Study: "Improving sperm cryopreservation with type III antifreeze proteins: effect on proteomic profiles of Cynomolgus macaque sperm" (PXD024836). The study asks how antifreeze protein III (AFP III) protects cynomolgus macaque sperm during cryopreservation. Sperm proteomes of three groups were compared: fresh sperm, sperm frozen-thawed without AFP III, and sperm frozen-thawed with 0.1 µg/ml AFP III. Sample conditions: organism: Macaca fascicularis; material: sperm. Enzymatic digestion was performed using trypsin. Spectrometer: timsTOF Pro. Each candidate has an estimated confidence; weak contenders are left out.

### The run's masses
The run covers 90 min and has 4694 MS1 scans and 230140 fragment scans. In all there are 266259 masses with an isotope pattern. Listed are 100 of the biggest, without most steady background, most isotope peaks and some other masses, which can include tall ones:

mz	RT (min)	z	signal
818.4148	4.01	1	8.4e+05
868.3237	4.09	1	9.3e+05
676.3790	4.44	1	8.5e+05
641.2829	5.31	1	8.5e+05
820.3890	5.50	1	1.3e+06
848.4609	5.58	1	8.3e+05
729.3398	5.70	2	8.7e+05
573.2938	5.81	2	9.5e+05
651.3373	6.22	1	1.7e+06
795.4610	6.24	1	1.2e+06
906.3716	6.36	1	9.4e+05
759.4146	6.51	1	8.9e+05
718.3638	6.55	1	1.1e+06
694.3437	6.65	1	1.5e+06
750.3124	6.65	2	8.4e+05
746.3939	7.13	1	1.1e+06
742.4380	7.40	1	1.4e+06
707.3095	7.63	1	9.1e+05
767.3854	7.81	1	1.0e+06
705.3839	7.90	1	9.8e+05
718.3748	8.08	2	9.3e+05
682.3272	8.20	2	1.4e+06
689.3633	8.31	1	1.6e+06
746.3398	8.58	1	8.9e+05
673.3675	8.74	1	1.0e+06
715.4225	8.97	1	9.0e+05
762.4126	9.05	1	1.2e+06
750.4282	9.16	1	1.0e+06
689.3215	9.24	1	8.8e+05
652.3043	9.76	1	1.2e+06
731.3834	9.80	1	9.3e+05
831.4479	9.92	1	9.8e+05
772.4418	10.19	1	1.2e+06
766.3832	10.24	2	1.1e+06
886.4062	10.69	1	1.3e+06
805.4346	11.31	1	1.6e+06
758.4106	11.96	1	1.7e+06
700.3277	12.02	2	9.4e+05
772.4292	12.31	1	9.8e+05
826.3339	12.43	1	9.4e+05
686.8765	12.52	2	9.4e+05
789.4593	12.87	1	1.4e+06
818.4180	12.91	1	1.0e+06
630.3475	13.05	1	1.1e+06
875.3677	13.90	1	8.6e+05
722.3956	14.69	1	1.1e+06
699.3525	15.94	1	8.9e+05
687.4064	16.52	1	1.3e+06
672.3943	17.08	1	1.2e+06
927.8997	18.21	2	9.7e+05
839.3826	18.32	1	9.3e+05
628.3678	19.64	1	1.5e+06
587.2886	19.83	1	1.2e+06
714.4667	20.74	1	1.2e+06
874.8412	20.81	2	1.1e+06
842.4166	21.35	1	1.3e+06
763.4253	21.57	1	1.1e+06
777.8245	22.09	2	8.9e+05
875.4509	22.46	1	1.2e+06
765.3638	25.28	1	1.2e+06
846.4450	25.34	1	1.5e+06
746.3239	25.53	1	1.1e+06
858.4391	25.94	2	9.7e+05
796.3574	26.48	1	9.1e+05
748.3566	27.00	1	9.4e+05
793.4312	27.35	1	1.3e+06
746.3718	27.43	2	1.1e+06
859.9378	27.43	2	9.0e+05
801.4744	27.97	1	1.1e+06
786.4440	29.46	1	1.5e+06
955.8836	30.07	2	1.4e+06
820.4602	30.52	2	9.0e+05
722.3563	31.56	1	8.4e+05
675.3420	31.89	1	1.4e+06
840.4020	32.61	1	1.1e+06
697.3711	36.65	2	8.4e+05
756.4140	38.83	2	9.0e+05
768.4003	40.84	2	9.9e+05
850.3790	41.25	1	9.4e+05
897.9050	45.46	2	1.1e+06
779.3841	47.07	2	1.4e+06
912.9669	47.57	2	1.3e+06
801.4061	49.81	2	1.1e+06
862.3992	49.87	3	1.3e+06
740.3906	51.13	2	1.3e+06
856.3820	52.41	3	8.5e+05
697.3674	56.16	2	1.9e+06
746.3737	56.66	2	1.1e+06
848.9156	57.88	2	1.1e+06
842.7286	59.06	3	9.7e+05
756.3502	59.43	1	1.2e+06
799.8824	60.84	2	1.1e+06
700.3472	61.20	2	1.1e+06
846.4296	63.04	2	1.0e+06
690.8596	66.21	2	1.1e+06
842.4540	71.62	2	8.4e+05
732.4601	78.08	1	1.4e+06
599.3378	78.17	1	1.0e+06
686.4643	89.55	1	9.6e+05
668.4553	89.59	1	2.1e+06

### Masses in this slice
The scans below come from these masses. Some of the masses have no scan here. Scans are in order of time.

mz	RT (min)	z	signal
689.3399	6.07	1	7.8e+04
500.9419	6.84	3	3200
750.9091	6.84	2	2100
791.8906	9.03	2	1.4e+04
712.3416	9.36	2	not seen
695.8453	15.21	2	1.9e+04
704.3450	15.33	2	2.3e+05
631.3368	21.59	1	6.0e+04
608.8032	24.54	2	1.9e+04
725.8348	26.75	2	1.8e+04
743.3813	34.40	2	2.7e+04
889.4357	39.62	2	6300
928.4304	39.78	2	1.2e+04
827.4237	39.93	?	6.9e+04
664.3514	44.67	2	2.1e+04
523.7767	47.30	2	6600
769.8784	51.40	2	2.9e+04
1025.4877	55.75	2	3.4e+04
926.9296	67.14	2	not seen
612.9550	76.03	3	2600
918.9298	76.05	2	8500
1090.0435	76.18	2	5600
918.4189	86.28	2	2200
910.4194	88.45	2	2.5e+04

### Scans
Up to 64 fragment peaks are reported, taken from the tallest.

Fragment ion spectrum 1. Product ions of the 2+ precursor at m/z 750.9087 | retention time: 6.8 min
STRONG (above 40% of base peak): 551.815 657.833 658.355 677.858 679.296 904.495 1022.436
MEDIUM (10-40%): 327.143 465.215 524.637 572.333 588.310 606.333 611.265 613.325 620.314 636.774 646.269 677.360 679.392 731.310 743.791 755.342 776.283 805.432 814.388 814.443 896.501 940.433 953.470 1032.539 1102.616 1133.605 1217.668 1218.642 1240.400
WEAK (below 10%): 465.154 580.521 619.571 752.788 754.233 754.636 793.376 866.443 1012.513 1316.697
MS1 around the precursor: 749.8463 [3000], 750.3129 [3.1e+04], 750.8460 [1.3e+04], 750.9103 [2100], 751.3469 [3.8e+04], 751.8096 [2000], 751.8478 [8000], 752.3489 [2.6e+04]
Labelled peaks: {"y9": 1032.539, "y11": 1218.642, "y12^2+": 658.355, "b6": 606.333, "b7": 677.360, "b8": 805.432, "b9": 904.495, "b12": 1217.668, "b13^2+": 677.858, "b6-18": 588.310, "int PSVHAQ": 620.314}
Sequence: GKPSVHAQVAELHK
Confidence in the match: firm, 99%

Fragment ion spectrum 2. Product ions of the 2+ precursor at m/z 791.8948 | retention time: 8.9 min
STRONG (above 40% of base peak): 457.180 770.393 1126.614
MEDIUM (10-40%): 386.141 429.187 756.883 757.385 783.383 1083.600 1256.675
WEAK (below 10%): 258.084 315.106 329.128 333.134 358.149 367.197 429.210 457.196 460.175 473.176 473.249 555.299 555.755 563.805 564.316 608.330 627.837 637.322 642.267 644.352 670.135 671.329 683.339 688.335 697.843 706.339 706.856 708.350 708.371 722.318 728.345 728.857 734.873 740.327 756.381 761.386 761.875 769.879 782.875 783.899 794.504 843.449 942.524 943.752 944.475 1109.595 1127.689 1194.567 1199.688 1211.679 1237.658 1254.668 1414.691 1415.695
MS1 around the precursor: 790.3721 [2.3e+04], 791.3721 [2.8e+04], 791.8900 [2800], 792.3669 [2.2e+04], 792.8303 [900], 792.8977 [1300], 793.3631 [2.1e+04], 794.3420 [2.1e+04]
Labelled peaks: {"y7": 843.449, "y8": 942.524, "y10": 1126.614, "y10^2+": 563.805, "y12": 1254.668, "y12^2+": 627.837, "y13": 1414.691, "y14^2+": 756.381, "b3": 329.128, "b4": 386.141, "b5": 457.180, "b8": 740.327, "y10-17": 1109.595, "y10-17^2+": 555.299, "y12-17": 1237.658, "b8-18": 722.318, "b12-18": 1194.567, "a4": 358.149, "a5": 429.187, "prec-18^2+": 782.875, "prec-17^2+": 783.383, "int PC[Carbamidomethyl]G": 315.106, "y13 isotope": 1415.695}
Sequence: APC[Carbamidomethyl]GAPSVTVTK[Carbamyl]SHK
Confidence in the match: speculative, 35%

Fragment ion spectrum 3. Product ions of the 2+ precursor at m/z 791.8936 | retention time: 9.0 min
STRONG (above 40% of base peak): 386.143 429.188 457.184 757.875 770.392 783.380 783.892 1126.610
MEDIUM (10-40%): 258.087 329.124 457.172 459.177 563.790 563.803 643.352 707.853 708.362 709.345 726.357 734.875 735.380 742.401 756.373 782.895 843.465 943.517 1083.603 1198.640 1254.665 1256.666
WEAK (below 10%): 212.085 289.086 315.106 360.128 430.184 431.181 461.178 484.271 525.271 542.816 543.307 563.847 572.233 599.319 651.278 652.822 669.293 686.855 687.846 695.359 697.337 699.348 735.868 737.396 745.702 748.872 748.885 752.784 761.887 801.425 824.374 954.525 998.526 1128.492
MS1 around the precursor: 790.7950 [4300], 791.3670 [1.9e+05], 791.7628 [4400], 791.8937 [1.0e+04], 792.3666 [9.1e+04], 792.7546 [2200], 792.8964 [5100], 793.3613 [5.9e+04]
Labelled peaks: {"y5": 643.352, "y6": 742.401, "y7": 843.465, "y10": 1126.610, "y10^2+": 563.803, "y11^2+": 599.319, "y12": 1254.665, "y13^2+": 707.853, "y14^2+": 756.373, "b3": 329.124, "b4": 386.143, "b5": 457.184, "b14^2+": 697.337, "y4-17": 525.271, "y13-17^2+": 699.348, "a5": 429.188, "prec-18^2+": 782.895, "prec-17^2+": 783.380, "int PC[Carbamidomethyl]G": 315.106, "int PSVTV": 484.271}
Sequence: APC[Carbamidomethyl]GAPSVTVTKSHK[Carbamyl]
Confidence in the match: fair, 75%
Other candidates: APC[Carbamidomethyl]GAPSVTVTK[Carbamyl]SHK (speculative, 10%)

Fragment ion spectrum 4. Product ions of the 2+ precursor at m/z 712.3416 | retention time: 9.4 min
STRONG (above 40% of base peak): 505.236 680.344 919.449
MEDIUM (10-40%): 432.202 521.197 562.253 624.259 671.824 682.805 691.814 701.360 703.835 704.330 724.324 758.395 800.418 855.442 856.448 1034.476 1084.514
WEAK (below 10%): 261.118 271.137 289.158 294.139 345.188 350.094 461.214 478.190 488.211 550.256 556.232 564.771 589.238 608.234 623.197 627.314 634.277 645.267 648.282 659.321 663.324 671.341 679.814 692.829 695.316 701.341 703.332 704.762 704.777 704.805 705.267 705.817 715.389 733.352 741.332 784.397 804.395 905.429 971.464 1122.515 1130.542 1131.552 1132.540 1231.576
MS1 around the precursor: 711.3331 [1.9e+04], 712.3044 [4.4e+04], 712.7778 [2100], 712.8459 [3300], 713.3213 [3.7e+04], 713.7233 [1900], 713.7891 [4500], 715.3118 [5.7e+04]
Labelled peaks: {"y5": 624.259, "y8": 919.449, "y9": 1034.476, "b4": 505.236, "b6": 701.360, "b7": 800.418, "b10": 1130.542, "y4-18": 478.190, "y7-64": 758.395, "y7-18": 804.395, "y10-64": 1084.514, "b4-17": 488.211, "prec-64^2+": 680.344, "prec-18^2+": 703.332, "prec-17^2+": 703.835, "prec-17^2+ isotope": 704.330, "b10 isotope": 1131.552}
Sequence: KFNDPVVQSDM[Oxidation]K
Confidence in the match: good, 90%

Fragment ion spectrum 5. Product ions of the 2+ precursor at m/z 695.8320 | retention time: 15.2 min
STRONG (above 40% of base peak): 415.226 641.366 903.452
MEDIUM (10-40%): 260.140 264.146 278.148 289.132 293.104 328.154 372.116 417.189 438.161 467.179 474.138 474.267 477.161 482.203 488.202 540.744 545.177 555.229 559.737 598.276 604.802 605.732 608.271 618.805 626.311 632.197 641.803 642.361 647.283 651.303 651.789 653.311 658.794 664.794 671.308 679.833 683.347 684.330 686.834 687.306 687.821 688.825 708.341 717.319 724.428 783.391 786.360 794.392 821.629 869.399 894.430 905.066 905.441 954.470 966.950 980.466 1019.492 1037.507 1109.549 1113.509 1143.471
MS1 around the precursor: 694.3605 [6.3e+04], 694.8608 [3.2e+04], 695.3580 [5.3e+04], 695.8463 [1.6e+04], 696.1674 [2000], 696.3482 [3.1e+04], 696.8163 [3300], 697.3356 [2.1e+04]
Labelled peaks: {"y2": 278.148, "y5": 608.271, "y8": 903.452, "b4": 488.202, "b6": 684.330, "b7": 783.391, "b10": 1113.509, "y2-18": 260.140, "b8-17": 894.430, "b9-18": 980.466, "prec-18^2+": 686.834}
Sequence: KFN[Ammonia-loss]DPVVQSDMK
Confidence in the match: tentative, 40%

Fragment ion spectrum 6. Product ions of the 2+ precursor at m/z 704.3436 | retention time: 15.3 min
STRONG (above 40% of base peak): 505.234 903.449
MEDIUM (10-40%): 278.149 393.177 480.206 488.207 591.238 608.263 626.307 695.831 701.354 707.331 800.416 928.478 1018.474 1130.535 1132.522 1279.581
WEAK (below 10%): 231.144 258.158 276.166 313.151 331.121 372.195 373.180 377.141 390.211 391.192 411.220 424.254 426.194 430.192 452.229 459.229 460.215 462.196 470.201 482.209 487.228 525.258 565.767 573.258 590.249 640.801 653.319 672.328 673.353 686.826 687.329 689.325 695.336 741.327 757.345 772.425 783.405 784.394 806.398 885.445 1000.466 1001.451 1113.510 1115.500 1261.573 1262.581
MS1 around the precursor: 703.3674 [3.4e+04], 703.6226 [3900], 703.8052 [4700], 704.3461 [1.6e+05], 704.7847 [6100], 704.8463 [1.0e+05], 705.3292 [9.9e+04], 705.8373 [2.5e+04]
Compared with scan 4, the neutral mass is about 16.00 Da lighter. The peaks in common include that scan's b4, b6, b7 and b10. Shifted by that mass: scan 4's y5 to 608.263, y8 to 903.449, y9 to 1018.474.
Labelled peaks: {"y2": 278.149, "y3": 393.177, "y4": 480.206, "y5": 608.263, "y6": 707.331, "y7": 806.398, "y8": 903.449, "y8^2+": 452.229, "y9": 1018.474, "y10": 1132.522, "y11": 1279.581, "b2": 276.166, "b3": 390.211, "b4": 505.234, "b6": 701.354, "b7": 800.416, "b8": 928.478, "b10": 1130.535, "b10^2+": 565.767, "b11": 1261.573, "y4-18": 462.196, "y5-18": 590.249, "y5-17": 591.238, "y6-18": 689.325, "y8-18": 885.445, "y9-18": 1000.466, "y9-17": 1001.451, "y10-17": 1115.500, "b2-18": 258.158, "b3-18": 372.195, "b3-17": 373.180, "b4-18": 487.228, "b4-17": 488.207, "b10-17": 1113.510, "a7": 772.425, "prec-18^2+": 695.336, "prec-17^2+": 695.831, "int QSD": 331.121, "int FND": 377.141, "int DPVV": 411.220, "int NDPV": 426.194, "int PVVQSD": 626.307, "b11 isotope": 1262.581}
Sequence: KFNDPVVQSDMK
Confidence in the match: firm, 99%

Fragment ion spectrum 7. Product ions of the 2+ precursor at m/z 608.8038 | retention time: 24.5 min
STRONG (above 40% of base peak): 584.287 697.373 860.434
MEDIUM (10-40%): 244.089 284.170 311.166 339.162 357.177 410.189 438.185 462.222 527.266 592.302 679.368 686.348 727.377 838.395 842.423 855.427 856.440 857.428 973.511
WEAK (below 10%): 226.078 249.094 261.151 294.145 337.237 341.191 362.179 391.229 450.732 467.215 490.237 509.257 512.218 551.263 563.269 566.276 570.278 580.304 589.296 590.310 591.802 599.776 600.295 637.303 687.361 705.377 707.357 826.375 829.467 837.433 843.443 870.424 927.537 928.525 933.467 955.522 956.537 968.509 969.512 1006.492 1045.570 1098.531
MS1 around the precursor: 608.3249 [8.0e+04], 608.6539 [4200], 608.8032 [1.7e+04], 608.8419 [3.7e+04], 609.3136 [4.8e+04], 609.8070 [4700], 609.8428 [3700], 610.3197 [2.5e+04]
Labelled peaks: {"y2": 284.170, "y3": 341.191, "y4": 527.266, "y5": 584.287, "y6": 697.373, "y7": 860.434, "y8": 973.511, "b2": 244.089, "b3": 357.177, "y4-18": 509.257, "b2-18": 226.078, "b3-18": 339.162, "prec-17^2+": 600.295, "int GWGH": 438.185}
Sequence: ENIYIGWGHK
Confidence in the match: firm, 99%

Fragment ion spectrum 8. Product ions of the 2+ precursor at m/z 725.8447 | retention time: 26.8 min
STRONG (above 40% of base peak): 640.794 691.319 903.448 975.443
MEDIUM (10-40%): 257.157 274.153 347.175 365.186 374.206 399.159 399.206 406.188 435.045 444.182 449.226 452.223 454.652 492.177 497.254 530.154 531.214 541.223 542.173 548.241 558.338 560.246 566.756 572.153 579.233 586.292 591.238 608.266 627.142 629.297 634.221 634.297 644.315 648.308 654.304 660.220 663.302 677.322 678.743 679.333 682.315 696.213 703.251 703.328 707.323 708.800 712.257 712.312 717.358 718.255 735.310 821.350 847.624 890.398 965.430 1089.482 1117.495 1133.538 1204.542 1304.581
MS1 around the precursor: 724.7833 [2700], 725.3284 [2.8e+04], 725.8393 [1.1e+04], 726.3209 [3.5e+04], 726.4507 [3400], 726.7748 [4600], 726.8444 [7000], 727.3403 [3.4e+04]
Labelled peaks: nothing assigned
Sequence: not identified

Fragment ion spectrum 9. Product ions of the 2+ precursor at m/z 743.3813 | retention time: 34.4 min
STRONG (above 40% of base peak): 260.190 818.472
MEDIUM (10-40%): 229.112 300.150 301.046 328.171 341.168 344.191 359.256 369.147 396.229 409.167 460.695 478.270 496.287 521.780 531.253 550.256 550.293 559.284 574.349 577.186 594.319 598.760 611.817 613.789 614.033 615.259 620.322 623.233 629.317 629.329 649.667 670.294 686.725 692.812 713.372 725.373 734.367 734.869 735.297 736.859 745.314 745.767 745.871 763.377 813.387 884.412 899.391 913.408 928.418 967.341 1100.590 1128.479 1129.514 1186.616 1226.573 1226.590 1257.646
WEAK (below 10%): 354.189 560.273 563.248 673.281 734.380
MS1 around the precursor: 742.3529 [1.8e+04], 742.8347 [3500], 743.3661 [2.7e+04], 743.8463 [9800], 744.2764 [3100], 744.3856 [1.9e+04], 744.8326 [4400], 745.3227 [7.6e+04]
Labelled peaks: {"y2": 260.190, "y3": 359.256, "y5": 574.349, "y7": 818.472, "y8^2+": 478.270, "y9^2+": 521.780, "y10^2+": 550.293, "y11": 1186.616, "y12": 1257.646, "y12^2+": 629.329, "b3": 300.150, "b12": 1226.573, "b12^2+": 613.789, "y12-18^2+": 620.322, "prec-18^2+": 734.380, "prec-17^2+": 734.869, "int SGSH": 369.147, "int PFSQV": 559.284}
Sequence: DIASGSHPFSQVLK
Confidence in the match: firm, 99%

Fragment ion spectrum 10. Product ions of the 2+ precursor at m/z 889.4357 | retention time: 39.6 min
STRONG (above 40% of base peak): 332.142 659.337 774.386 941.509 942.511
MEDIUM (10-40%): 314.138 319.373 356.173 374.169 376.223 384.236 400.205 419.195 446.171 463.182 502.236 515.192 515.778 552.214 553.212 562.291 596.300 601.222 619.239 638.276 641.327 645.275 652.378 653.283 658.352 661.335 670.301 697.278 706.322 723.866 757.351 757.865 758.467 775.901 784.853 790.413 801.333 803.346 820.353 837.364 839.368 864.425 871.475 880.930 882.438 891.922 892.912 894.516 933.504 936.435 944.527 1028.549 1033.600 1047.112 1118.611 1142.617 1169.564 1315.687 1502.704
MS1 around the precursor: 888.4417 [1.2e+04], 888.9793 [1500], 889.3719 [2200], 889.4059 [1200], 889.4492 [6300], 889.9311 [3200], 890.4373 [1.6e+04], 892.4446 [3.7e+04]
Labelled peaks: {"y3": 376.223, "y4": 562.291, "y5": 659.337, "y8": 941.509, "y9": 1028.549, "y12": 1315.687, "y12^2+": 658.352, "y13^2+": 723.866, "y14^2+": 774.386, "b3": 332.142, "b4": 463.182, "b8": 837.364, "y5-18": 641.327, "b3-18": 314.138, "b6-18": 619.239, "b14-17^2+": 757.351, "prec-17^2+": 880.930, "int MSSL": 419.195, "y8 isotope": 942.511}
Sequence: TETMSSLSPGKPWQTK
Confidence in the match: good, 90%

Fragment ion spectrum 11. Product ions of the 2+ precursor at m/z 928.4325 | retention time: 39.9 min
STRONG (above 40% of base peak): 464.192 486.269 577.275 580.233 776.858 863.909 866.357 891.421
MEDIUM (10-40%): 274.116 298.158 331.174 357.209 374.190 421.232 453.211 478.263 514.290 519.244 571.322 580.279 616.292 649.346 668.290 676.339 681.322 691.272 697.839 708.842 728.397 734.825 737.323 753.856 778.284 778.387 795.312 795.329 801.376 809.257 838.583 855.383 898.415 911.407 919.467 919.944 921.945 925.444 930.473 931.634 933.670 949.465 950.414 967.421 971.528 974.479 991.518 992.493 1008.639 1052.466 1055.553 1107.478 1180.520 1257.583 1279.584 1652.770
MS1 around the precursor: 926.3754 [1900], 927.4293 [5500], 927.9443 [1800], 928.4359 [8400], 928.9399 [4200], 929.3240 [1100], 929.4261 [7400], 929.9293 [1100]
Labelled peaks: {"y5": 580.233, "y7": 795.329, "y8": 866.357, "y11": 1180.520, "y12": 1279.584, "y14^2+": 776.858, "b4": 464.192, "b5": 577.275, "b6": 676.339, "y6-17": 691.272, "y7-17": 778.284, "y16-17^2+": 891.421}
Sequence: GFVC[Carbamidomethyl]IVTNVASQC[Carbamidomethyl]GKTD
Confidence in the match: good, 85%

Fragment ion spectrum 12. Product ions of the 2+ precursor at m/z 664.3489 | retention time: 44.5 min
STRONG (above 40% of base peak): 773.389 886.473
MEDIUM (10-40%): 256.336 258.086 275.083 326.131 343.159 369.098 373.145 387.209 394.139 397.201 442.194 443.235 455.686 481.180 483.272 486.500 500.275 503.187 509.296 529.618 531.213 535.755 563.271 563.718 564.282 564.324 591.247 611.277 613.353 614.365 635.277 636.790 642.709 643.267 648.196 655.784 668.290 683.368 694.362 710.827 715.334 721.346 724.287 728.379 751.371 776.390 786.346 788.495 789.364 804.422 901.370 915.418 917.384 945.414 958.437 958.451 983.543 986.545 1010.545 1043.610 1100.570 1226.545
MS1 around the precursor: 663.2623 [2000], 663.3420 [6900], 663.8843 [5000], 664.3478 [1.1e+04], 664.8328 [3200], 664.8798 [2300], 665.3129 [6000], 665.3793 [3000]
Labelled peaks: {"y4": 500.275, "y5": 613.353, "y6": 773.389, "y7": 886.473, "y9": 1100.570, "b3": 343.159, "b6": 715.334, "b3-17": 326.131}
Sequence: INDVIC[Carbamidomethyl]LPVER
Confidence in the match: firm, 99%

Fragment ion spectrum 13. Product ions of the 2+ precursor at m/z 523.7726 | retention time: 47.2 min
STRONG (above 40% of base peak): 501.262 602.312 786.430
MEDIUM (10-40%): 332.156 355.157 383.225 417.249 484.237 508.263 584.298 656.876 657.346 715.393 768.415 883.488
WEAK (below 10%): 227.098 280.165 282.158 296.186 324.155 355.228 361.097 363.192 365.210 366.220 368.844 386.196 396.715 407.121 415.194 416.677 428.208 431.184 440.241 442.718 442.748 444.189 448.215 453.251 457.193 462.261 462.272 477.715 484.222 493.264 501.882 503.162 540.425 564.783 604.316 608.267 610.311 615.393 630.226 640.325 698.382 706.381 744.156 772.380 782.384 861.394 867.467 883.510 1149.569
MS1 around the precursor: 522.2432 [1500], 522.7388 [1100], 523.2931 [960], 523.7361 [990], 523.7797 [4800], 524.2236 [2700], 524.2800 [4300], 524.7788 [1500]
Labelled peaks: {"y4": 501.262, "y5": 602.312, "y6": 715.393, "y7": 786.430, "y8": 883.488, "b3": 332.156, "b7": 772.380, "y3-18": 386.196, "y4-17": 484.237, "y5-18": 584.298, "y7-18": 768.415, "int PEQ": 355.157, "int PALT": 383.225}
Sequence: YPALTPEQK
Confidence in the match: firm, 99%

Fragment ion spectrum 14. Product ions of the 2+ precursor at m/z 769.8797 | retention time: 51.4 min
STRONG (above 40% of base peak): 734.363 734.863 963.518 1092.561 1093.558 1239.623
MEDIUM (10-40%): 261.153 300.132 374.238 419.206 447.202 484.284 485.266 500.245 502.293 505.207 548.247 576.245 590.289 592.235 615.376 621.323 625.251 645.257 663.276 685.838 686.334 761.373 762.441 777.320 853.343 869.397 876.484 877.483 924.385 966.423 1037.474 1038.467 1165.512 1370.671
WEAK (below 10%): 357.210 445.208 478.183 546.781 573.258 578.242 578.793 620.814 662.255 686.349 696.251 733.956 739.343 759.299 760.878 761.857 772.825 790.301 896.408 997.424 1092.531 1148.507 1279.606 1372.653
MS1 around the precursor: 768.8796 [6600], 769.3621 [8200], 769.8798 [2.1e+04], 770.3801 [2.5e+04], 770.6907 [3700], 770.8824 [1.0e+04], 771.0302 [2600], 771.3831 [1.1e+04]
Labelled peaks: {"y2": 261.153, "y3": 374.238, "y4": 502.293, "y5": 615.376, "y6": 762.441, "y7": 876.484, "y8": 963.518, "y9": 1092.561, "y9^2+": 546.781, "y10": 1239.623, "y11": 1370.671, "y11^2+": 685.838, "y12^2+": 734.363, "b3": 300.132, "b4": 447.202, "b5": 576.245, "b6": 663.276, "b7": 777.320, "b8": 924.385, "b9": 1037.474, "b10": 1165.512, "y3-17": 357.210, "y4-18": 484.284, "y4-17": 485.266, "b6-18": 645.257, "b7-18": 759.299, "b10-17": 1148.507, "a4": 419.206, "a5": 548.247, "prec-18^2+": 760.878, "prec-17^2+": 761.373, "int PMFE": 505.207, "int PMFES": 592.235, "y11^2+ isotope": 686.334, "y12^2+ isotope": 734.863, "y7 isotope": 877.483, "y9 isotope": 1093.558}
Sequence: APMFESNFIQINK
Confidence in the match: firm, 99%

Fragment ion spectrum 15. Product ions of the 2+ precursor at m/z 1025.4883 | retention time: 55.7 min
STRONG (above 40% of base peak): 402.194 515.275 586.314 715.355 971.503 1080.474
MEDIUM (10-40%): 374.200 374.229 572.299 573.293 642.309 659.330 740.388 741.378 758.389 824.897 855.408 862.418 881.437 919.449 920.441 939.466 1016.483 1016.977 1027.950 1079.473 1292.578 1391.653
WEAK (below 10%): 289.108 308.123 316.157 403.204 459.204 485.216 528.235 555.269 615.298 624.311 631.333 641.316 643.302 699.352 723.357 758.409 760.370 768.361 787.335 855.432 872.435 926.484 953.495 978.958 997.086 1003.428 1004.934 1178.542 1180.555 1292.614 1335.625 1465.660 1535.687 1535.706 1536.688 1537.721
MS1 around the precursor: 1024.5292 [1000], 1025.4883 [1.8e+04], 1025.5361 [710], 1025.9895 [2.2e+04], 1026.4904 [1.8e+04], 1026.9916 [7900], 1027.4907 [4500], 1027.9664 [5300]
Labelled peaks: {"y9": 1178.542, "y10": 1292.578, "y12": 1535.706, "y12^2+": 768.361, "y13^2+": 824.897, "b7": 758.389, "b8": 872.435, "b11": 1292.614, "b7-18": 740.388, "b7-17": 741.378, "b8-17": 855.408, "prec-18^2+": 1016.483, "prec-17^2+": 1016.977}
Sequence: AIC[Carbamidomethyl]GLSRNFC[Carbamidomethyl]LLM[Oxidation]TYSK
Confidence in the match: tentative, 60%

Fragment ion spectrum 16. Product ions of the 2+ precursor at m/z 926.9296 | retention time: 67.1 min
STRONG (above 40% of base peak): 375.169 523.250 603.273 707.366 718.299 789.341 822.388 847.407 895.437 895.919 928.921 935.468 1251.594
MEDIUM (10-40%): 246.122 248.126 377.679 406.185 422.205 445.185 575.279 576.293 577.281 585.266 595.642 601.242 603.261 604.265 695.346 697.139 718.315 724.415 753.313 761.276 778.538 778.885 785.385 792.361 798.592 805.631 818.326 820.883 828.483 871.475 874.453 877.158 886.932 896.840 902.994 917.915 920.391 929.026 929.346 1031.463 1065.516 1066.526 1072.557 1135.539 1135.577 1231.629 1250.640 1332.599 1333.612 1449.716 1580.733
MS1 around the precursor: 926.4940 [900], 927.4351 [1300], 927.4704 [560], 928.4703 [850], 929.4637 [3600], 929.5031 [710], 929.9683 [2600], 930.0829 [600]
Labelled peaks: {"y3": 422.205, "y4": 523.250, "y6": 707.366, "y7": 822.388, "y8": 935.468, "y10": 1135.577, "b3": 375.169, "b5": 603.273, "b6": 718.315, "b7": 789.341, "b9": 1031.463, "b5-18": 585.266, "a2": 246.122, "a5": 575.279, "prec-18^2+": 917.915}
Sequence: C[Carbamidomethyl]LTDLDAEIDALTQM[Oxidation]K
Confidence in the match: firm, 99%

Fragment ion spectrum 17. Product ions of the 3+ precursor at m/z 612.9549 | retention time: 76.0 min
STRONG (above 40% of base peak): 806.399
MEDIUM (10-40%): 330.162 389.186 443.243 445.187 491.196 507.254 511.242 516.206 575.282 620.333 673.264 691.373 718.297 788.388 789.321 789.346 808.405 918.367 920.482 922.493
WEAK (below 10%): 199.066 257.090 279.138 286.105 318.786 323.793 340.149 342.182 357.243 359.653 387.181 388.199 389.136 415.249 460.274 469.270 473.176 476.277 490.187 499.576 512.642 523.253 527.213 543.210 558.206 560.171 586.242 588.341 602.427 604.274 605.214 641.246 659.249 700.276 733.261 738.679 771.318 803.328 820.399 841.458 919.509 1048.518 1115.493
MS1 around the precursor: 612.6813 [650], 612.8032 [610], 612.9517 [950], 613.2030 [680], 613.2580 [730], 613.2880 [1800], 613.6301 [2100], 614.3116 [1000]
Relative to scan 16, this peptide measures about 16.00 Da lighter. The peaks in common include scan 16's b6 and b7. Shifted by that mass: scan 16's y4 to 507.254, y6 to 691.373, y7 to 806.399.
Labelled peaks: {"y4": 507.254, "y5": 620.333, "y6": 691.373, "y7": 806.399, "y9": 1048.518, "b4": 490.187, "b6": 718.297, "b7": 789.346, "b8": 918.367, "y3-18": 388.199, "y3-17": 389.186, "y7-18": 788.388, "b6-18": 700.276, "b7-18": 771.318, "int LTD": 330.162, "int LTDL": 443.243, "int TDLD": 445.187}
Sequence: C[Carbamidomethyl]LTDLDAEIDALTQMK
Confidence in the match: good, 90%

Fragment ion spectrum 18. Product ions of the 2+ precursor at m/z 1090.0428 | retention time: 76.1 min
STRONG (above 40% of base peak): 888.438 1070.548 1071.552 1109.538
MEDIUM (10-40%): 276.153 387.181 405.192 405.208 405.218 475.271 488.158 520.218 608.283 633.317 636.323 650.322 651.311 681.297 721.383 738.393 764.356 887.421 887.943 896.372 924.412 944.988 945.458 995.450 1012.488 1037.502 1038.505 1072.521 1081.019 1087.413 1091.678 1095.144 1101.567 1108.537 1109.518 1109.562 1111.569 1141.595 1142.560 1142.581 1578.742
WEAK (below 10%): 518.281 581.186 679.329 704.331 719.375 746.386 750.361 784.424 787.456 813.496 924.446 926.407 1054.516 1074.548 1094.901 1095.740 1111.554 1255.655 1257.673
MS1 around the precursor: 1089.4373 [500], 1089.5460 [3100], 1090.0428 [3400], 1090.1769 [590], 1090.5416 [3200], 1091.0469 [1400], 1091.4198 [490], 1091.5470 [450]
Labelled peaks: {"y2": 276.153, "y3": 405.192, "y4": 518.281, "y6": 764.356, "y9": 1071.552, "y10": 1142.581, "y11": 1255.655, "y13": 1578.742, "y15^2+": 887.943, "b3": 405.218, "b7": 924.412, "b8": 1037.502, "b9": 1108.537, "y3-18": 387.181, "y9-17": 1054.516, "b6-18": 746.386, "prec-18^2+": 1081.019, "int PVYC[Carbamidomethyl]": 520.218, "y15^2+ isotope": 888.438}
Sequence: YQLPVYC[Carbamidomethyl]LAPPIN[Deamidated]MIEEK
Confidence in the match: good, 85%

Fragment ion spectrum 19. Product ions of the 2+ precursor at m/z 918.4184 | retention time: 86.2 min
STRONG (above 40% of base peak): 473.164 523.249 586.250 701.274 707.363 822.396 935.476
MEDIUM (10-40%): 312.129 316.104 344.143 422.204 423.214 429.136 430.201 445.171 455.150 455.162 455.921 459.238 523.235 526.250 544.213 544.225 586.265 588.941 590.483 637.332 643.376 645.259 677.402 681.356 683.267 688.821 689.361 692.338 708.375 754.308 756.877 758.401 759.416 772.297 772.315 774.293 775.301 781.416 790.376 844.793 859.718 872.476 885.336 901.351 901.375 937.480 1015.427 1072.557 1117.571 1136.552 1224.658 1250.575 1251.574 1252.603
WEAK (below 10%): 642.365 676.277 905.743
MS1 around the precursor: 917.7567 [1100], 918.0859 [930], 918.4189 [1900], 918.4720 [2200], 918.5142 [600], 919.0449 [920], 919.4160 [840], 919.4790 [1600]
Compared with scan 16, the neutral mass is about 17.02 Da lighter. The peaks in common include scan 16's y3, y4, y6, y7 and y8. Moved by the same mass: scan 16's b5 to 586.250, b7 to 772.315.
Labelled peaks: {"y3": 422.204, "y4": 523.249, "y6": 707.363, "y7": 822.396, "y8": 935.476, "y11": 1250.575, "y14^2+": 790.376, "b4": 473.164, "b5": 586.250, "b6": 701.274, "b7": 772.315, "b8": 901.351, "y6-18": 689.361, "y7-64": 758.401, "y8-18^2+": 459.238, "b4-18": 455.162, "b6-18": 683.267, "b7-18": 754.308, "a4": 445.171, "int DLD": 344.143, "y11 isotope": 1251.574}
Sequence: C[Pyro-carbamidomethyl]LTDLDAEIDALTQM[Oxidation]K
Confidence in the match: fair, 70%

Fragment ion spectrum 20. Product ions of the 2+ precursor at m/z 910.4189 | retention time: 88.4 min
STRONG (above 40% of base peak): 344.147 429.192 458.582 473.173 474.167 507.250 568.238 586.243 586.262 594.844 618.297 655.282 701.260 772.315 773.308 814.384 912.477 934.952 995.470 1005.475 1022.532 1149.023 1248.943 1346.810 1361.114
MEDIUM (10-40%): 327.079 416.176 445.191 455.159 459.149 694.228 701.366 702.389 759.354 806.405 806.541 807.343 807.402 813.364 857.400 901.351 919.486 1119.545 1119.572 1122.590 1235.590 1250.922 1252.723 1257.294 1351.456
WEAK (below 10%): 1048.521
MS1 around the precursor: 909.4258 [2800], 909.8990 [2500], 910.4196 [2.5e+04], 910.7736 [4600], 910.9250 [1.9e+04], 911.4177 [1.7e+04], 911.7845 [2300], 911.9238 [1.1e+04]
Labelled peaks: {"y4": 507.250, "y7": 806.405, "y8": 919.486, "y9": 1048.521, "y10": 1119.572, "b4": 473.173, "b5": 586.262, "b7": 772.315, "b8": 901.351, "b4-18": 455.159, "b5-18": 568.238}
Sequence: C[Pyro-carbamidomethyl]LTDLDAEIDALTQMK
Confidence in the match: speculative, 35%

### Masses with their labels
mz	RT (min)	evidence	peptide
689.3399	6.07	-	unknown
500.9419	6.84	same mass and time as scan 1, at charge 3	GKPSVHAQVAELHK
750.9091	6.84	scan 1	GKPSVHAQVAELHK
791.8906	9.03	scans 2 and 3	APC[Carbamidomethyl]GAPSVTVTKSHK[Carbamyl] (site uncertain)
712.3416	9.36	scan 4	KFNDPVVQSDM[Oxidation]K
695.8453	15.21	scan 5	KFN[Ammonia-loss]DPVVQSDMK (only a guess)
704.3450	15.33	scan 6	KFNDPVVQSDMK
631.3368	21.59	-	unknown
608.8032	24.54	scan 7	ENIYIGWGHK
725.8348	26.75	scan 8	unknown
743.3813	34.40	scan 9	DIASGSHPFSQVLK
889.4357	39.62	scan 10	TETMSSLSPGKPWQTK
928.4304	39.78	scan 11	GFVC[Carbamidomethyl]IVTNVASQC[Carbamidomethyl]GKTD
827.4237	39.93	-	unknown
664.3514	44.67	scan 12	INDVIC[Carbamidomethyl]LPVER
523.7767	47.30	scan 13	YPALTPEQK
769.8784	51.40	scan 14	APMFESNFIQINK
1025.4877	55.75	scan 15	AIC[Carbamidomethyl]GLSRNFC[Carbamidomethyl]LLM[Oxidation]TYSK (uncertain)
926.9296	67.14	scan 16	C[Carbamidomethyl]LTDLDAEIDALTQM[Oxidation]K
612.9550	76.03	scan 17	C[Carbamidomethyl]LTDLDAEIDALTQMK
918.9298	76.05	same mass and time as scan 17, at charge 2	C[Carbamidomethyl]LTDLDAEIDALTQMK
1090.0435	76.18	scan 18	YQLPVYC[Carbamidomethyl]LAPPIN[Deamidated]MIEEK
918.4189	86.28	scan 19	C[Pyro-carbamidomethyl]LTDLDAEIDALTQM[Oxidation]K (uncertain)
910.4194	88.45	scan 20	C[Pyro-carbamidomethyl]LTDLDAEIDALTQMK (only a guess)